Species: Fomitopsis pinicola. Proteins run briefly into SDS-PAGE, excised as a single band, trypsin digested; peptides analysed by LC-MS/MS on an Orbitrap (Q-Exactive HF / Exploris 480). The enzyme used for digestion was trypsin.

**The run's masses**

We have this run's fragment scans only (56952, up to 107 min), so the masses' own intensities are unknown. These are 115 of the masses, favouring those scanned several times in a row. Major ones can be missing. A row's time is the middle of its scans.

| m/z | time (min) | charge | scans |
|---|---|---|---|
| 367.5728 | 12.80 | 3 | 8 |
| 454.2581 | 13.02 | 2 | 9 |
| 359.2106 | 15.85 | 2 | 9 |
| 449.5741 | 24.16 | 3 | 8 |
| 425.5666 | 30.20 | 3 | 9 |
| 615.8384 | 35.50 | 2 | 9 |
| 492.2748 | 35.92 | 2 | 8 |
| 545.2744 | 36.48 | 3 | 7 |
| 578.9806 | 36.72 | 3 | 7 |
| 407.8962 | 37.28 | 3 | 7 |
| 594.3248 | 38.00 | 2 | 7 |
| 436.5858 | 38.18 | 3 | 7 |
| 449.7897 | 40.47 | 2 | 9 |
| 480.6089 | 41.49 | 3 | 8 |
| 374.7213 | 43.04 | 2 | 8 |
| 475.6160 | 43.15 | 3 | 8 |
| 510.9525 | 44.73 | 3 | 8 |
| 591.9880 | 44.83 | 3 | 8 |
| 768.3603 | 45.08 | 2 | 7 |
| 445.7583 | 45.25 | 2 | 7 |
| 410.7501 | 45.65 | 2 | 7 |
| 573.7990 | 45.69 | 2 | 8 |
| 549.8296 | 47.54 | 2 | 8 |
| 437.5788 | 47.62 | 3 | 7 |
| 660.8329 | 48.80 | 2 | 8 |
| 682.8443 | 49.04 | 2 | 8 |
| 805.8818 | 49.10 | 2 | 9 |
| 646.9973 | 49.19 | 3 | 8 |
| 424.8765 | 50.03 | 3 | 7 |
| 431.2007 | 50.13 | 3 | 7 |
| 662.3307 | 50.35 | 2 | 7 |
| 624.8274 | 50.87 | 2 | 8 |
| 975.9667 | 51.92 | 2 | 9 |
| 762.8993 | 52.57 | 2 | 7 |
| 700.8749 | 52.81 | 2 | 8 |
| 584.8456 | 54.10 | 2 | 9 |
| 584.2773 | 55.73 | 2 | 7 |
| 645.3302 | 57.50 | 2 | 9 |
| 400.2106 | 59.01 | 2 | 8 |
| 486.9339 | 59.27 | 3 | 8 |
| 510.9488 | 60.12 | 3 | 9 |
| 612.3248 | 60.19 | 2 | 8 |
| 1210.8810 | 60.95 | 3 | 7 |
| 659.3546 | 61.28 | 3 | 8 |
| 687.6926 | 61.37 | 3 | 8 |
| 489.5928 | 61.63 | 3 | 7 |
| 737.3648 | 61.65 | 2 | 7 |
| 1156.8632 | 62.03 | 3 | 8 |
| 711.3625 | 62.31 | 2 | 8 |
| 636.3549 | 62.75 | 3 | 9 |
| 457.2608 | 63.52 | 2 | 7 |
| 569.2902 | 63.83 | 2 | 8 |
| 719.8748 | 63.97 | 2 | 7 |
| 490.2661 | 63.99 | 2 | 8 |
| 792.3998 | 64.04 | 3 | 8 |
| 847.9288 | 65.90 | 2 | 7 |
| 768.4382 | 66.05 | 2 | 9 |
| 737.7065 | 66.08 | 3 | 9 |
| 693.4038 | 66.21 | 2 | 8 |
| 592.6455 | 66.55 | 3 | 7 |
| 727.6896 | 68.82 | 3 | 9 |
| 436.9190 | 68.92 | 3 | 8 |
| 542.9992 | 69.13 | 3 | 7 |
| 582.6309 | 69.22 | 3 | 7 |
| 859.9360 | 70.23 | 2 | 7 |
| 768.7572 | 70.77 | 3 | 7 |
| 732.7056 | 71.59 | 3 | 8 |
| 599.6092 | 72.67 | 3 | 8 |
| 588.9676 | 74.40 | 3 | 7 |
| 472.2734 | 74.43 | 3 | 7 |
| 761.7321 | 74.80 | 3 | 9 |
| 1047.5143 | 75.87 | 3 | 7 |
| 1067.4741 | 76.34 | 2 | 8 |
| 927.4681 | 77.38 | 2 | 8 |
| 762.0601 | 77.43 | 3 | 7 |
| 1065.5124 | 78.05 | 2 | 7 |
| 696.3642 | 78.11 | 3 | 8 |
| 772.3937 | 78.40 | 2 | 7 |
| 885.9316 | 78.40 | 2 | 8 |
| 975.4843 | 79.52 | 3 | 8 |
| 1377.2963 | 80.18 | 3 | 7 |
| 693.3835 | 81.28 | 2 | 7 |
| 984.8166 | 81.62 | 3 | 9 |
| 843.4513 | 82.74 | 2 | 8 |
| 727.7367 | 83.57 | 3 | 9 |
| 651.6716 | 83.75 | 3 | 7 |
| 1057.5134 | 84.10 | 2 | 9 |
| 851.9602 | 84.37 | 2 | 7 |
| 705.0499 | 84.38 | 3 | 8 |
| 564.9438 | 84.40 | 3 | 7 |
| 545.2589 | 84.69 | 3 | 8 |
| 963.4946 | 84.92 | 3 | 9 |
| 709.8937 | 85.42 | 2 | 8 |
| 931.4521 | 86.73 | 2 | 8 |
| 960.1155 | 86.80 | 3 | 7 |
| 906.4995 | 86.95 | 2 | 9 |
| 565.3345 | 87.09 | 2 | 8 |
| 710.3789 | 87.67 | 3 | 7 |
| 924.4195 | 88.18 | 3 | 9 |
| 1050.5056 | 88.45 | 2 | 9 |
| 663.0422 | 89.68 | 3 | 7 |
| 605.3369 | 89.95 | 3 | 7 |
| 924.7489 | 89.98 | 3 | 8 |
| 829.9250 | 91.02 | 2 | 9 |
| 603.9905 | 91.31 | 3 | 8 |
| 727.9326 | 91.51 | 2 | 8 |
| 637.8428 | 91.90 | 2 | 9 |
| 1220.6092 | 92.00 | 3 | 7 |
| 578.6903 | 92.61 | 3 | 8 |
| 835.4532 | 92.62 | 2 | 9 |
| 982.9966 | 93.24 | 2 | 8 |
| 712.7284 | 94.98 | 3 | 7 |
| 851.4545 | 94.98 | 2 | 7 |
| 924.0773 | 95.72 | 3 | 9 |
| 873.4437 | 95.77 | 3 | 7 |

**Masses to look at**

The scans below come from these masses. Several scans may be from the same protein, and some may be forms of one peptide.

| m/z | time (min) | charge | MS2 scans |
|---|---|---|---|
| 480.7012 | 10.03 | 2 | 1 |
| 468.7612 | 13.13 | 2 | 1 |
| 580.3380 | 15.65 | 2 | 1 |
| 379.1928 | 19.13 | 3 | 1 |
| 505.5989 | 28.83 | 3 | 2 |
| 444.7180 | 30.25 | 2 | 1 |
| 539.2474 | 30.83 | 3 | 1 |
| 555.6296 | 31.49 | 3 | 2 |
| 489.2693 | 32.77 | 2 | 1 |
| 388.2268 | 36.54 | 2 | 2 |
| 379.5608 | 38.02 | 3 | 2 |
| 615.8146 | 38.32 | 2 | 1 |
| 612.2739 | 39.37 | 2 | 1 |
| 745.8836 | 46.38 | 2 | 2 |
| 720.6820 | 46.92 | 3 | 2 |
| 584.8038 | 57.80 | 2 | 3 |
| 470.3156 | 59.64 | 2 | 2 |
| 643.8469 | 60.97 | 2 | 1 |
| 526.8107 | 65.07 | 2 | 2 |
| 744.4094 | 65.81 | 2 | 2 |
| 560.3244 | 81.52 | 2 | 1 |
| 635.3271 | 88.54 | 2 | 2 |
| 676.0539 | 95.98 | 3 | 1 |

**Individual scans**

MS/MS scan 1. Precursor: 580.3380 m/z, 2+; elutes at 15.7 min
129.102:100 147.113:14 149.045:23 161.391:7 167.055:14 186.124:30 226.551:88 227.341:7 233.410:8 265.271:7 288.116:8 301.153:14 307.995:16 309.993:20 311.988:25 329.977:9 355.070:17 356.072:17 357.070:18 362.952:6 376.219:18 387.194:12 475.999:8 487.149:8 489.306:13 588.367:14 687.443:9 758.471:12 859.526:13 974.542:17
Assignment: GKDTAVVITQK (99%)
Source protein: Proteasome subunit alpha type (FOMPIDRAFT_1131639, S8F292, Fomitopsis schrenkii)
Ion assignments: 147.113 y1; 376.219 y3; 489.306 y4; 588.367 y5; 687.443 y6; 758.471 y7; 859.526 y8; 974.542 y9; 186.124 b2; 301.153 b3; 129.102 y1-H2O

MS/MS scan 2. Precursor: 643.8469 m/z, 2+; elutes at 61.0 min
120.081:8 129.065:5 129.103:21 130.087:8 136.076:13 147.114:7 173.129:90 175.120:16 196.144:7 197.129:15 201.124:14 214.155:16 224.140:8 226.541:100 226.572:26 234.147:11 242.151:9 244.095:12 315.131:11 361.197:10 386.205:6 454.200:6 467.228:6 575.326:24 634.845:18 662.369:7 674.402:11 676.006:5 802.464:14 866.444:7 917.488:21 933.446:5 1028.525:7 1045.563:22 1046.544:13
Assignment: QLQDQVTLWR (99%)
Source protein: Cytoskeleton assembly control protein (FOMPIDRAFT_1144834, S8EA64, Fomitopsis schrenkii)
Ion assignments: 175.120 y1; 361.197 y2; 575.326 y4; 674.402 y5; 802.464 y6; 917.488 y7; 1045.563 y8; 242.151 b2; 1028.525 y8-NH3; 224.140 b2-H2O; 467.228 b4-H2O; 214.155 a2; 634.845 precursor-H2O^2

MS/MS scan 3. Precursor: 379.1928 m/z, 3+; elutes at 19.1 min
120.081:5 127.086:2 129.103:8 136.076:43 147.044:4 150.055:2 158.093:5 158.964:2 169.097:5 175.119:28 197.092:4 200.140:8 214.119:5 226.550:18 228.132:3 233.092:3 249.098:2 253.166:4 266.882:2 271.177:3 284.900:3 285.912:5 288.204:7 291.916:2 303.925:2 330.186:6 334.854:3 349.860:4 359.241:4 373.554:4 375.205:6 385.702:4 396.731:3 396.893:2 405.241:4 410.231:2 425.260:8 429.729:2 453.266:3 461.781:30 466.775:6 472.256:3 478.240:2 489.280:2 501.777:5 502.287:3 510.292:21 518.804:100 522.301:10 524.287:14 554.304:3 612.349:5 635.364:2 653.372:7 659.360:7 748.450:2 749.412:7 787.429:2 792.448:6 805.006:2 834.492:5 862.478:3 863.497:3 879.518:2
Assignment: YNAQHYALR (99%)
Source protein: Cytoskeleton assembly control protein (FOMPIDRAFT_1144834, S8EA64, Fomitopsis schrenkii)
Ion assignments: 175.119 y1; 288.204 y2; 359.241 y3; 522.301 y4; 659.360 y5; 330.186 y5^2; 787.429 y6; 429.729 y7^2; 158.093 y1-NH3; 271.177 y2-NH3; 385.702 y6-NH3^2; 478.240 y8-NH3^2; 136.076 imm(Y)

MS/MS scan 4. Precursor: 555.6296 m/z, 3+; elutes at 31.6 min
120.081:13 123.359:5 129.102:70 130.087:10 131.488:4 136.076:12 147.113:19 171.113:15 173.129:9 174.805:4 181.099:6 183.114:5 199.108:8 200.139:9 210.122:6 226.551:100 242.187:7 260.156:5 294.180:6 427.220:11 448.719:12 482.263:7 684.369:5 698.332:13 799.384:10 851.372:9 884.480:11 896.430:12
Assignment: LKPTLDTPTSETYAK (90%)
Source protein: NAD-binding protein (FOMPIDRAFT_46859, S8DXV1, Fomitopsis schrenkii)
Ion assignments: 147.113 y1; 482.263 y4; 698.332 y6; 799.384 y7; 896.430 y8; 448.719 y8^2; 242.187 b2; 129.102 y1-H2O; 130.087 y1-NH3; 200.139 y2-H2O; 427.220 internal PTLD; 136.076 imm(Y)

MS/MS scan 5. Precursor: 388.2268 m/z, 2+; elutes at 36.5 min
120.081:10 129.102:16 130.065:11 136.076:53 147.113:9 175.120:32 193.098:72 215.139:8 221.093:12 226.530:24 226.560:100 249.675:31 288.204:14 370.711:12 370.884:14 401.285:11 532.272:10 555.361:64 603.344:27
Assignment: GYGPLIR (99%)
Source protein: Cytoskeleton assembly control protein (FOMPIDRAFT_1144834, S8EA64, Fomitopsis schrenkii)
Ion assignments: 175.120 y1; 288.204 y2; 401.285 y3; 249.675 y4^2; 555.361 y5; 221.093 b2; 193.098 a2; 136.076 imm(Y)

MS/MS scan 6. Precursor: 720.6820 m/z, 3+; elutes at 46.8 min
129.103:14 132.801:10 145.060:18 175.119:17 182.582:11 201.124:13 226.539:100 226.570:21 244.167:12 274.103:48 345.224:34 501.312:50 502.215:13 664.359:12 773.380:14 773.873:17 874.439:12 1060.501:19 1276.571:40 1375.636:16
Assignment: SGEVEIGIVSEGEEEDPKTR (99%)
Source protein: Proteasome subunit alpha type (FOMPIDRAFT_1131639, S8F292, Fomitopsis schrenkii)
Ion assignments: 175.119 y1; 501.312 y4; 874.439 y7; 1060.501 y9; 1276.571 y11; 1375.636 y12; 773.380 y14^2; 145.060 b2; 274.103 b3; 502.215 b5

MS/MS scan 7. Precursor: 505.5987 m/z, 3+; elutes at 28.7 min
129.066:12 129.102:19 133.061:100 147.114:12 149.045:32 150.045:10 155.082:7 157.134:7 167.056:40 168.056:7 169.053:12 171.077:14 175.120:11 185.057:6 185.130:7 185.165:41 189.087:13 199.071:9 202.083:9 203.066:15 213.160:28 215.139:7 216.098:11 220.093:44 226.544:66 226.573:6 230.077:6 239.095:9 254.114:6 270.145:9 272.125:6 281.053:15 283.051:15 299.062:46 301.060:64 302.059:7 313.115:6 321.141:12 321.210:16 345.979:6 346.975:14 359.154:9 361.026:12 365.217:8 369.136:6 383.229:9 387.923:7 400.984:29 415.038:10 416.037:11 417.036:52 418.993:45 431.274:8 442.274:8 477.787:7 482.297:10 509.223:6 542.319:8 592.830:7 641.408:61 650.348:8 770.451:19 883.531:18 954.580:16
Assignment: TNDTEALEPLKQR (99%)
Source protein: Cytoskeleton assembly control protein (FOMPIDRAFT_1144834, S8EA64, Fomitopsis schrenkii)
Ion assignments: 175.120 y1; 431.274 y3; 641.408 y5; 321.210 y5^2; 770.451 y6; 883.531 y7; 442.274 y7^2; 954.580 y8; 477.787 y8^2; 542.319 y9^2; 592.830 y10^2; 650.348 y11^2; 216.098 b2; 199.071 b2-NH3; 313.115 b3-H2O

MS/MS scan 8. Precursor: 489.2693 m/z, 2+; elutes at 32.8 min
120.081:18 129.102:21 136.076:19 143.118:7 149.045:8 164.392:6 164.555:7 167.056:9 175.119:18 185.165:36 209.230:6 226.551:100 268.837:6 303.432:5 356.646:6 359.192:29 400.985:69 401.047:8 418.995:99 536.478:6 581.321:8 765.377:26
Assignment: not identified

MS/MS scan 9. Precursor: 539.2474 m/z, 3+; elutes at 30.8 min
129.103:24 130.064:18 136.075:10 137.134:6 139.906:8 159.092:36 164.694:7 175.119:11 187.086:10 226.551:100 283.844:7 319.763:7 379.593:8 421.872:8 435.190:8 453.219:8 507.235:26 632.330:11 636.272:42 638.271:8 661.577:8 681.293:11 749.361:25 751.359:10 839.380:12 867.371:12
Assignment: EAHGQTGWLETC(cam)AR (90%)
Source protein: Cytoskeleton assembly control protein (FOMPIDRAFT_1144834, S8EA64, Fomitopsis schrenkii)
Ion assignments: 175.119 y1; 507.235 y4; 636.272 y5; 749.361 y6; 681.293 b7; 867.371 b8; 839.380 a8; 159.092 imm(W)

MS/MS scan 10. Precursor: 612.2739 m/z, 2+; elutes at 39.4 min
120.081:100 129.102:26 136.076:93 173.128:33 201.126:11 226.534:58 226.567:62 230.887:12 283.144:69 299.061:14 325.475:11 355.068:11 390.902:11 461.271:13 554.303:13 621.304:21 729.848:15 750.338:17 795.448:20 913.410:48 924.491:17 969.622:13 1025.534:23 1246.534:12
Assignment: FYYEC(cam)SNLK (99%)
Source protein: Cytoskeleton assembly control protein (FOMPIDRAFT_1144834, S8EA64, Fomitopsis schrenkii)
Ion assignments: 461.271 y4; 621.304 y5; 750.338 y6; 913.410 y7; 129.102 y1-H2O; 283.144 a2; 120.081 imm(F); 136.076 imm(Y)

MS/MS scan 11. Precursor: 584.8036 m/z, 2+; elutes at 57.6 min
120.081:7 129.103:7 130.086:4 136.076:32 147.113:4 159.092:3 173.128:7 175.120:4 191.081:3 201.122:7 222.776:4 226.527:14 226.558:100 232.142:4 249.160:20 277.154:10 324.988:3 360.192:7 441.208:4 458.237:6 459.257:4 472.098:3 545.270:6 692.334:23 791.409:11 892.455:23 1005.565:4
Assignment: YLTVFSPEGR (99%)
Source protein: Proteasome subunit alpha type (FOMPIDRAFT_1131639, S8F292, Fomitopsis schrenkii)
Ion assignments: 175.120 y1; 232.142 y2; 458.237 y4; 545.270 y5; 692.334 y6; 791.409 y7; 892.455 y8; 277.154 b2; 441.208 y4-NH3; 360.192 b3-H2O; 459.257 b4-H2O; 249.160 a2; 173.128 internal TV-CO; 201.122 internal TV; 120.081 imm(F); 136.076 imm(Y)

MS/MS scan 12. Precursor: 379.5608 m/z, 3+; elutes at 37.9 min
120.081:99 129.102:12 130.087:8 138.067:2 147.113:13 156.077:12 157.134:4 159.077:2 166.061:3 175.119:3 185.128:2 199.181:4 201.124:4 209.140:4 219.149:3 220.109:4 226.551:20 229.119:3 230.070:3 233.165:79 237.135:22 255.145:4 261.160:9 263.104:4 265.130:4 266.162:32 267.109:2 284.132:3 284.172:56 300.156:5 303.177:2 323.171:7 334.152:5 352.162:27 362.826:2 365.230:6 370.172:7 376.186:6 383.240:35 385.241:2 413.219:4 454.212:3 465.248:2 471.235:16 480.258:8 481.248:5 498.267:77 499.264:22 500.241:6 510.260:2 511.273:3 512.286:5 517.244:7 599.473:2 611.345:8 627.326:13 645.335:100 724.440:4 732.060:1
Assignment: IADLIVVHEK (80%) / IADLIVVEHK (10%)
Source protein: NAD-binding protein (FOMPIDRAFT_46859, S8DXV1, Fomitopsis schrenkii), if the peptide is right
Ion assignments, taking the likeliest candidate: 147.113 y1; 413.219 y3; 512.286 y4; 611.345 y5; 724.440 y6; 185.128 b2; 300.156 b3; 129.102 y1-H2O; 130.087 y1-NH3; 157.134 a2

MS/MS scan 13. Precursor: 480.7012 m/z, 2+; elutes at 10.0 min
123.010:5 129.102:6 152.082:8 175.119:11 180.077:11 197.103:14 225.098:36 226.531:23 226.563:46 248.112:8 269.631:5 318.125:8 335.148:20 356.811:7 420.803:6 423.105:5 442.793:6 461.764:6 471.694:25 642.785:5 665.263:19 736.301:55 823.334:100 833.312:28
Assignment: HSASNEC(cam)R (99%)
Source protein: Cytoskeleton assembly control protein (FOMPIDRAFT_1144834, S8EA64, Fomitopsis schrenkii)
Ion assignments: 175.119 y1; 335.148 y2; 665.263 y5; 736.301 y6; 823.334 y7; 225.098 b2; 318.125 y2-NH3; 197.103 a2; 471.694 precursor-H2O^2

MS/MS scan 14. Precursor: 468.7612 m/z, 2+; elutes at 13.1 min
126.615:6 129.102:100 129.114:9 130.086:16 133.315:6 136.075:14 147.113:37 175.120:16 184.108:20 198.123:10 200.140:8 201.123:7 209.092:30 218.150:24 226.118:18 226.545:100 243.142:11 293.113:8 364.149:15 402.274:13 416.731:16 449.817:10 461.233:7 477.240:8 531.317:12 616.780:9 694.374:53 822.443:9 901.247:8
Assignment: NKYEALAK (98%)
Source protein: Cytoskeleton assembly control protein (FOMPIDRAFT_1144834, S8EA64, Fomitopsis schrenkii)
Ion assignments: 147.113 y1; 218.150 y2; 402.274 y4; 531.317 y5; 694.374 y6; 243.142 b2; 129.102 y1-H2O; 130.086 y1-NH3; 200.140 y2-H2O; 201.123 y2-NH3; 226.118 b2-NH3; 364.149 internal YEA; 136.075 imm(Y)

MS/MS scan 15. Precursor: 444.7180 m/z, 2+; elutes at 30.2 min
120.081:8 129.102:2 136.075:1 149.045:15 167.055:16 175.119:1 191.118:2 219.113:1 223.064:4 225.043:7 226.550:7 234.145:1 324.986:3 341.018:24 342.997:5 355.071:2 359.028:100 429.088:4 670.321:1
Assignment: FAMYAASK (90%)
Source protein: NAD-binding protein (FOMPIDRAFT_46859, S8DXV1, Fomitopsis schrenkii)
Ion assignments: 234.145 y2; 670.321 y6; 219.113 b2; 129.102 y1-H2O; 191.118 a2; 120.081 imm(F); 136.075 imm(Y)

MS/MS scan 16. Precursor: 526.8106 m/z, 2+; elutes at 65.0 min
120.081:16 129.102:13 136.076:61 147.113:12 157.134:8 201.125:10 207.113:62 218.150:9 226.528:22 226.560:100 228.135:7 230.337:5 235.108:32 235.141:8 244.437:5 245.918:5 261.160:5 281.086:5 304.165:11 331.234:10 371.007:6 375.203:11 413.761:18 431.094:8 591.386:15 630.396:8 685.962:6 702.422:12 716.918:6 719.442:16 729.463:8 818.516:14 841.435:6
Assignment: AYVQFILAK (99%)
Source protein: Cytoskeleton assembly control protein (FOMPIDRAFT_1144834, S8EA64, Fomitopsis schrenkii)
Ion assignments: 147.113 y1; 218.150 y2; 331.234 y3; 591.386 y5; 719.442 y6; 818.516 y7; 235.108 b2; 129.102 y1-H2O; 201.125 y2-NH3; 702.422 y6-NH3; 207.113 a2; 228.135 internal VQ; 261.160 internal FI; 375.203 internal VQF; 120.081 imm(F); 136.076 imm(Y)

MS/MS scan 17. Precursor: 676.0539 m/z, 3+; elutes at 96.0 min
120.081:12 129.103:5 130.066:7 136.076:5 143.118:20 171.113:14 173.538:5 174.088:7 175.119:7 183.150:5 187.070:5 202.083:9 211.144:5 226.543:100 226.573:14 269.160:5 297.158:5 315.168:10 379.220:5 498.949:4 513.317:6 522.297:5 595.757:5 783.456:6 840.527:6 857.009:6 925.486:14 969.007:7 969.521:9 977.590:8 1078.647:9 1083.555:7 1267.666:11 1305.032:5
Assignment: NSIFPLYLTHTLLPQLR (90%)
Source protein: NAD-binding protein (FOMPIDRAFT_46859, S8DXV1, Fomitopsis schrenkii)
Ion assignments: 175.119 y1; 513.317 y4; 840.527 y7; 977.590 y8; 1078.647 y9; 202.083 b2; 315.168 b3; 297.158 b3-H2O; 174.088 a2; 120.081 imm(F); 136.076 imm(Y)

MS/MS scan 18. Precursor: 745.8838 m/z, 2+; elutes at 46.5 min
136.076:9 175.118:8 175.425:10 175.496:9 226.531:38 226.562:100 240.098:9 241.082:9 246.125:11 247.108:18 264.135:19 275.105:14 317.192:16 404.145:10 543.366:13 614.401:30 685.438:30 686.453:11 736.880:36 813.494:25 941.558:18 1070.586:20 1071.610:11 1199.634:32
Assignment: QYEEQQAALLAAR (99%)
Source protein: Cytoskeleton assembly control protein (FOMPIDRAFT_1144834, S8EA64, Fomitopsis schrenkii)
Ion assignments: 175.118 y1; 317.192 y3; 543.366 y5; 614.401 y6; 685.438 y7; 813.494 y8; 941.558 y9; 1070.586 y10; 1199.634 y11; 275.105 b2-NH3; 404.145 b3-NH3; 264.135 a2; 736.880 precursor-H2O^2; 136.076 imm(Y)

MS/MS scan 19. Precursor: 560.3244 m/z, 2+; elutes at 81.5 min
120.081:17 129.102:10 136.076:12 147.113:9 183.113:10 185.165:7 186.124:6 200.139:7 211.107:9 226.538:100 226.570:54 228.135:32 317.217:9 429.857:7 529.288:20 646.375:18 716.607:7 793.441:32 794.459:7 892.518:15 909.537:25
Assignment: LNVFSELGIK (99%)
Source protein: Carbonic anhydrase (FOMPIDRAFT_1029646, S8EEG7, Fomitopsis schrenkii)
Ion assignments: 147.113 y1; 317.217 y3; 646.375 y6; 793.441 y7; 892.518 y8; 228.135 b2; 129.102 y1-H2O; 211.107 b2-NH3; 200.139 a2; 120.081 imm(F)

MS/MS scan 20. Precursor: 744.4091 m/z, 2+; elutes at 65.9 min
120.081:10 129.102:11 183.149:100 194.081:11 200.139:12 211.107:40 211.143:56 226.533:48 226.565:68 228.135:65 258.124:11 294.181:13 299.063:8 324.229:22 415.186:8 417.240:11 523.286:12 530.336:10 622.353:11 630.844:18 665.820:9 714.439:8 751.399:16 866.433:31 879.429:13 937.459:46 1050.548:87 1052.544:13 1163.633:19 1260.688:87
Assignment: VQPILADEVQTFK (99%)
Source protein: Cytoskeleton assembly control protein (FOMPIDRAFT_1144834, S8EA64, Fomitopsis schrenkii)
Ion assignments: 294.181 y2; 523.286 y4; 622.353 y5; 751.399 y6; 866.433 y7; 937.459 y8; 1050.548 y9; 1163.633 y10; 1260.688 y11; 630.844 y11^2; 228.135 b2; 129.102 y1-H2O; 211.107 b2-NH3; 200.139 a2; 183.149 internal PI-CO; 211.143 internal PI; 324.229 internal PIL; 415.186 internal ADEV; 120.081 imm(F)

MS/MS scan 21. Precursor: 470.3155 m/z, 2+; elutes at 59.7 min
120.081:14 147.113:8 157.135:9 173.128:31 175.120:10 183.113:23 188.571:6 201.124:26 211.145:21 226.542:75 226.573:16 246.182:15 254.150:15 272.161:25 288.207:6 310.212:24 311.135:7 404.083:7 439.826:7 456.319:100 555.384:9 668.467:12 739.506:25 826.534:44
Assignment: ISALVPLVK (99%)
Source protein: Cytoskeleton assembly control protein (FOMPIDRAFT_1144834, S8EA64, Fomitopsis schrenkii)
Ion assignments: 147.113 y1; 246.182 y2; 456.319 y4; 555.384 y5; 668.467 y6; 739.506 y7; 826.534 y8; 201.124 b2; 272.161 b3; 183.113 b2-H2O; 254.150 b3-H2O; 173.128 a2; 211.145 internal PL; 310.212 internal LVP

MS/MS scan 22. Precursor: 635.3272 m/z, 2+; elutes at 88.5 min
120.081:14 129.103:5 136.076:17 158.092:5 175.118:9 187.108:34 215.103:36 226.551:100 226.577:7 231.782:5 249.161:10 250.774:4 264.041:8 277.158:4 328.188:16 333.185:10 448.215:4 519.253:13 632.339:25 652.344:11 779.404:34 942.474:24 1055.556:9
Assignment: DVLYFLADASR (99%)
Source protein: NAD-binding protein (FOMPIDRAFT_46859, S8DXV1, Fomitopsis schrenkii)
Ion assignments: 175.118 y1; 333.185 y3; 448.215 y4; 519.253 y5; 632.339 y6; 779.404 y7; 942.474 y8; 1055.556 y9; 215.103 b2; 328.188 b3; 158.092 y1-NH3; 187.108 a2; 120.081 imm(F); 136.076 imm(Y)

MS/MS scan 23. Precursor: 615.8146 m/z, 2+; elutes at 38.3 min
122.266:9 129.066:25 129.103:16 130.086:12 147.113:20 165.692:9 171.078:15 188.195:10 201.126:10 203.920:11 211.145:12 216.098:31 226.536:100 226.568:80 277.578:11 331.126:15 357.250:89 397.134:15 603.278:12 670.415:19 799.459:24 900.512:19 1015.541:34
Against scan 7, the neutral mass is about 284.16 Da lighter. The peaks in common include scan 7's b2. Moved by the same mass: scan 7's y3 to 147.113 (y1 here), y5 to 357.250 (y3 here), y8 to 670.415 (y6 here).
Assignment: TNDTEALEPLK (99%)
Source protein: Cytoskeleton assembly control protein (FOMPIDRAFT_1144834, S8EA64, Fomitopsis schrenkii)
Ion assignments: 147.113 y1; 357.250 y3; 670.415 y6; 799.459 y7; 900.512 y8; 1015.541 y9; 216.098 b2; 331.126 b3; 129.103 y1-H2O; 130.086 y1-NH3; 211.145 internal PL

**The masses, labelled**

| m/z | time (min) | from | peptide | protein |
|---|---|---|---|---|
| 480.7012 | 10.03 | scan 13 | HSASNEC(cam)R | Cytoskeleton assembly control protein (S8EA64) |
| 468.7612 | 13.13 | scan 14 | NKYEALAK | Cytoskeleton assembly control protein (S8EA64) |
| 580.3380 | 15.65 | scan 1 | GKDTAVVITQK | Proteasome subunit alpha type (S8F292) |
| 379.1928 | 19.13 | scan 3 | YNAQHYALR | Cytoskeleton assembly control protein (S8EA64) |
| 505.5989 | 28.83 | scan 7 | TNDTEALEPLKQR | Cytoskeleton assembly control protein (S8EA64) |
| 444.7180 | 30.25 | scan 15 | FAMYAASK | NAD-binding protein (S8DXV1) |
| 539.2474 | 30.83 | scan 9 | EAHGQTGWLETC(cam)AR | Cytoskeleton assembly control protein (S8EA64) |
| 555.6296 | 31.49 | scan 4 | LKPTLDTPTSETYAK | NAD-binding protein (S8DXV1) |
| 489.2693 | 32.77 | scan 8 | not assigned | - |
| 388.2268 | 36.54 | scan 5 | GYGPLIR | Cytoskeleton assembly control protein (S8EA64) |
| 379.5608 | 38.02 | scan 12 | IADLIVVHEK (uncertain) | NAD-binding protein (S8DXV1), if the peptide is right |
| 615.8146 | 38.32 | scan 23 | TNDTEALEPLK | Cytoskeleton assembly control protein (S8EA64) |
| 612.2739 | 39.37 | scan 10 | FYYEC(cam)SNLK | Cytoskeleton assembly control protein (S8EA64) |
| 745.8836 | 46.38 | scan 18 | QYEEQQAALLAAR | Cytoskeleton assembly control protein (S8EA64) |
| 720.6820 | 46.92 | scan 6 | SGEVEIGIVSEGEEEDPKTR | Proteasome subunit alpha type (S8F292) |
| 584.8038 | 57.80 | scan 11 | YLTVFSPEGR | Proteasome subunit alpha type (S8F292) |
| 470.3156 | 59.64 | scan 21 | ISALVPLVK | Cytoskeleton assembly control protein (S8EA64) |
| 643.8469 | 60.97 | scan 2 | QLQDQVTLWR | Cytoskeleton assembly control protein (S8EA64) |
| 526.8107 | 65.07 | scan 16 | AYVQFILAK | Cytoskeleton assembly control protein (S8EA64) |
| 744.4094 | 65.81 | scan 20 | VQPILADEVQTFK | Cytoskeleton assembly control protein (S8EA64) |
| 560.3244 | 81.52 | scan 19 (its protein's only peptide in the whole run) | LNVFSELGIK | Carbonic anhydrase (S8EEG7) (rests on one peptide) |
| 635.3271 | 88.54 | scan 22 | DVLYFLADASR | NAD-binding protein (S8DXV1) |
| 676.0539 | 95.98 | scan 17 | NSIFPLYLTHTLLPQLR | NAD-binding protein (S8DXV1) |

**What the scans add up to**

- Scans 1, 6 and 11: 3 peptides of Proteasome subunit alpha type (FOMPIDRAFT_1131639, S8F292, Fomitopsis schrenkii). These scans cover residues 9-18, 41-51 and 222-241 of its 263 residues.
- Scans 2, 3, 5, 7, 9, 10, 13, 14, 16, 18, 20, 21 and 23: 13 peptides of Cytoskeleton assembly control protein (FOMPIDRAFT_1144834, S8EA64, Fomitopsis schrenkii). These scans cover residues 74-86, 105-118, 127-142, 200-216, 236-257, 259-267, 327-339 and 446-463 of its 1069 residues.
- Scans 4, 15, 17 and 22: 4 peptides of NAD-binding protein (FOMPIDRAFT_46859, S8DXV1, Fomitopsis schrenkii). These scans cover residues 98-108, 157-173, 198-205 and 245-259 of its 312 residues. Scan 12 may belong here too.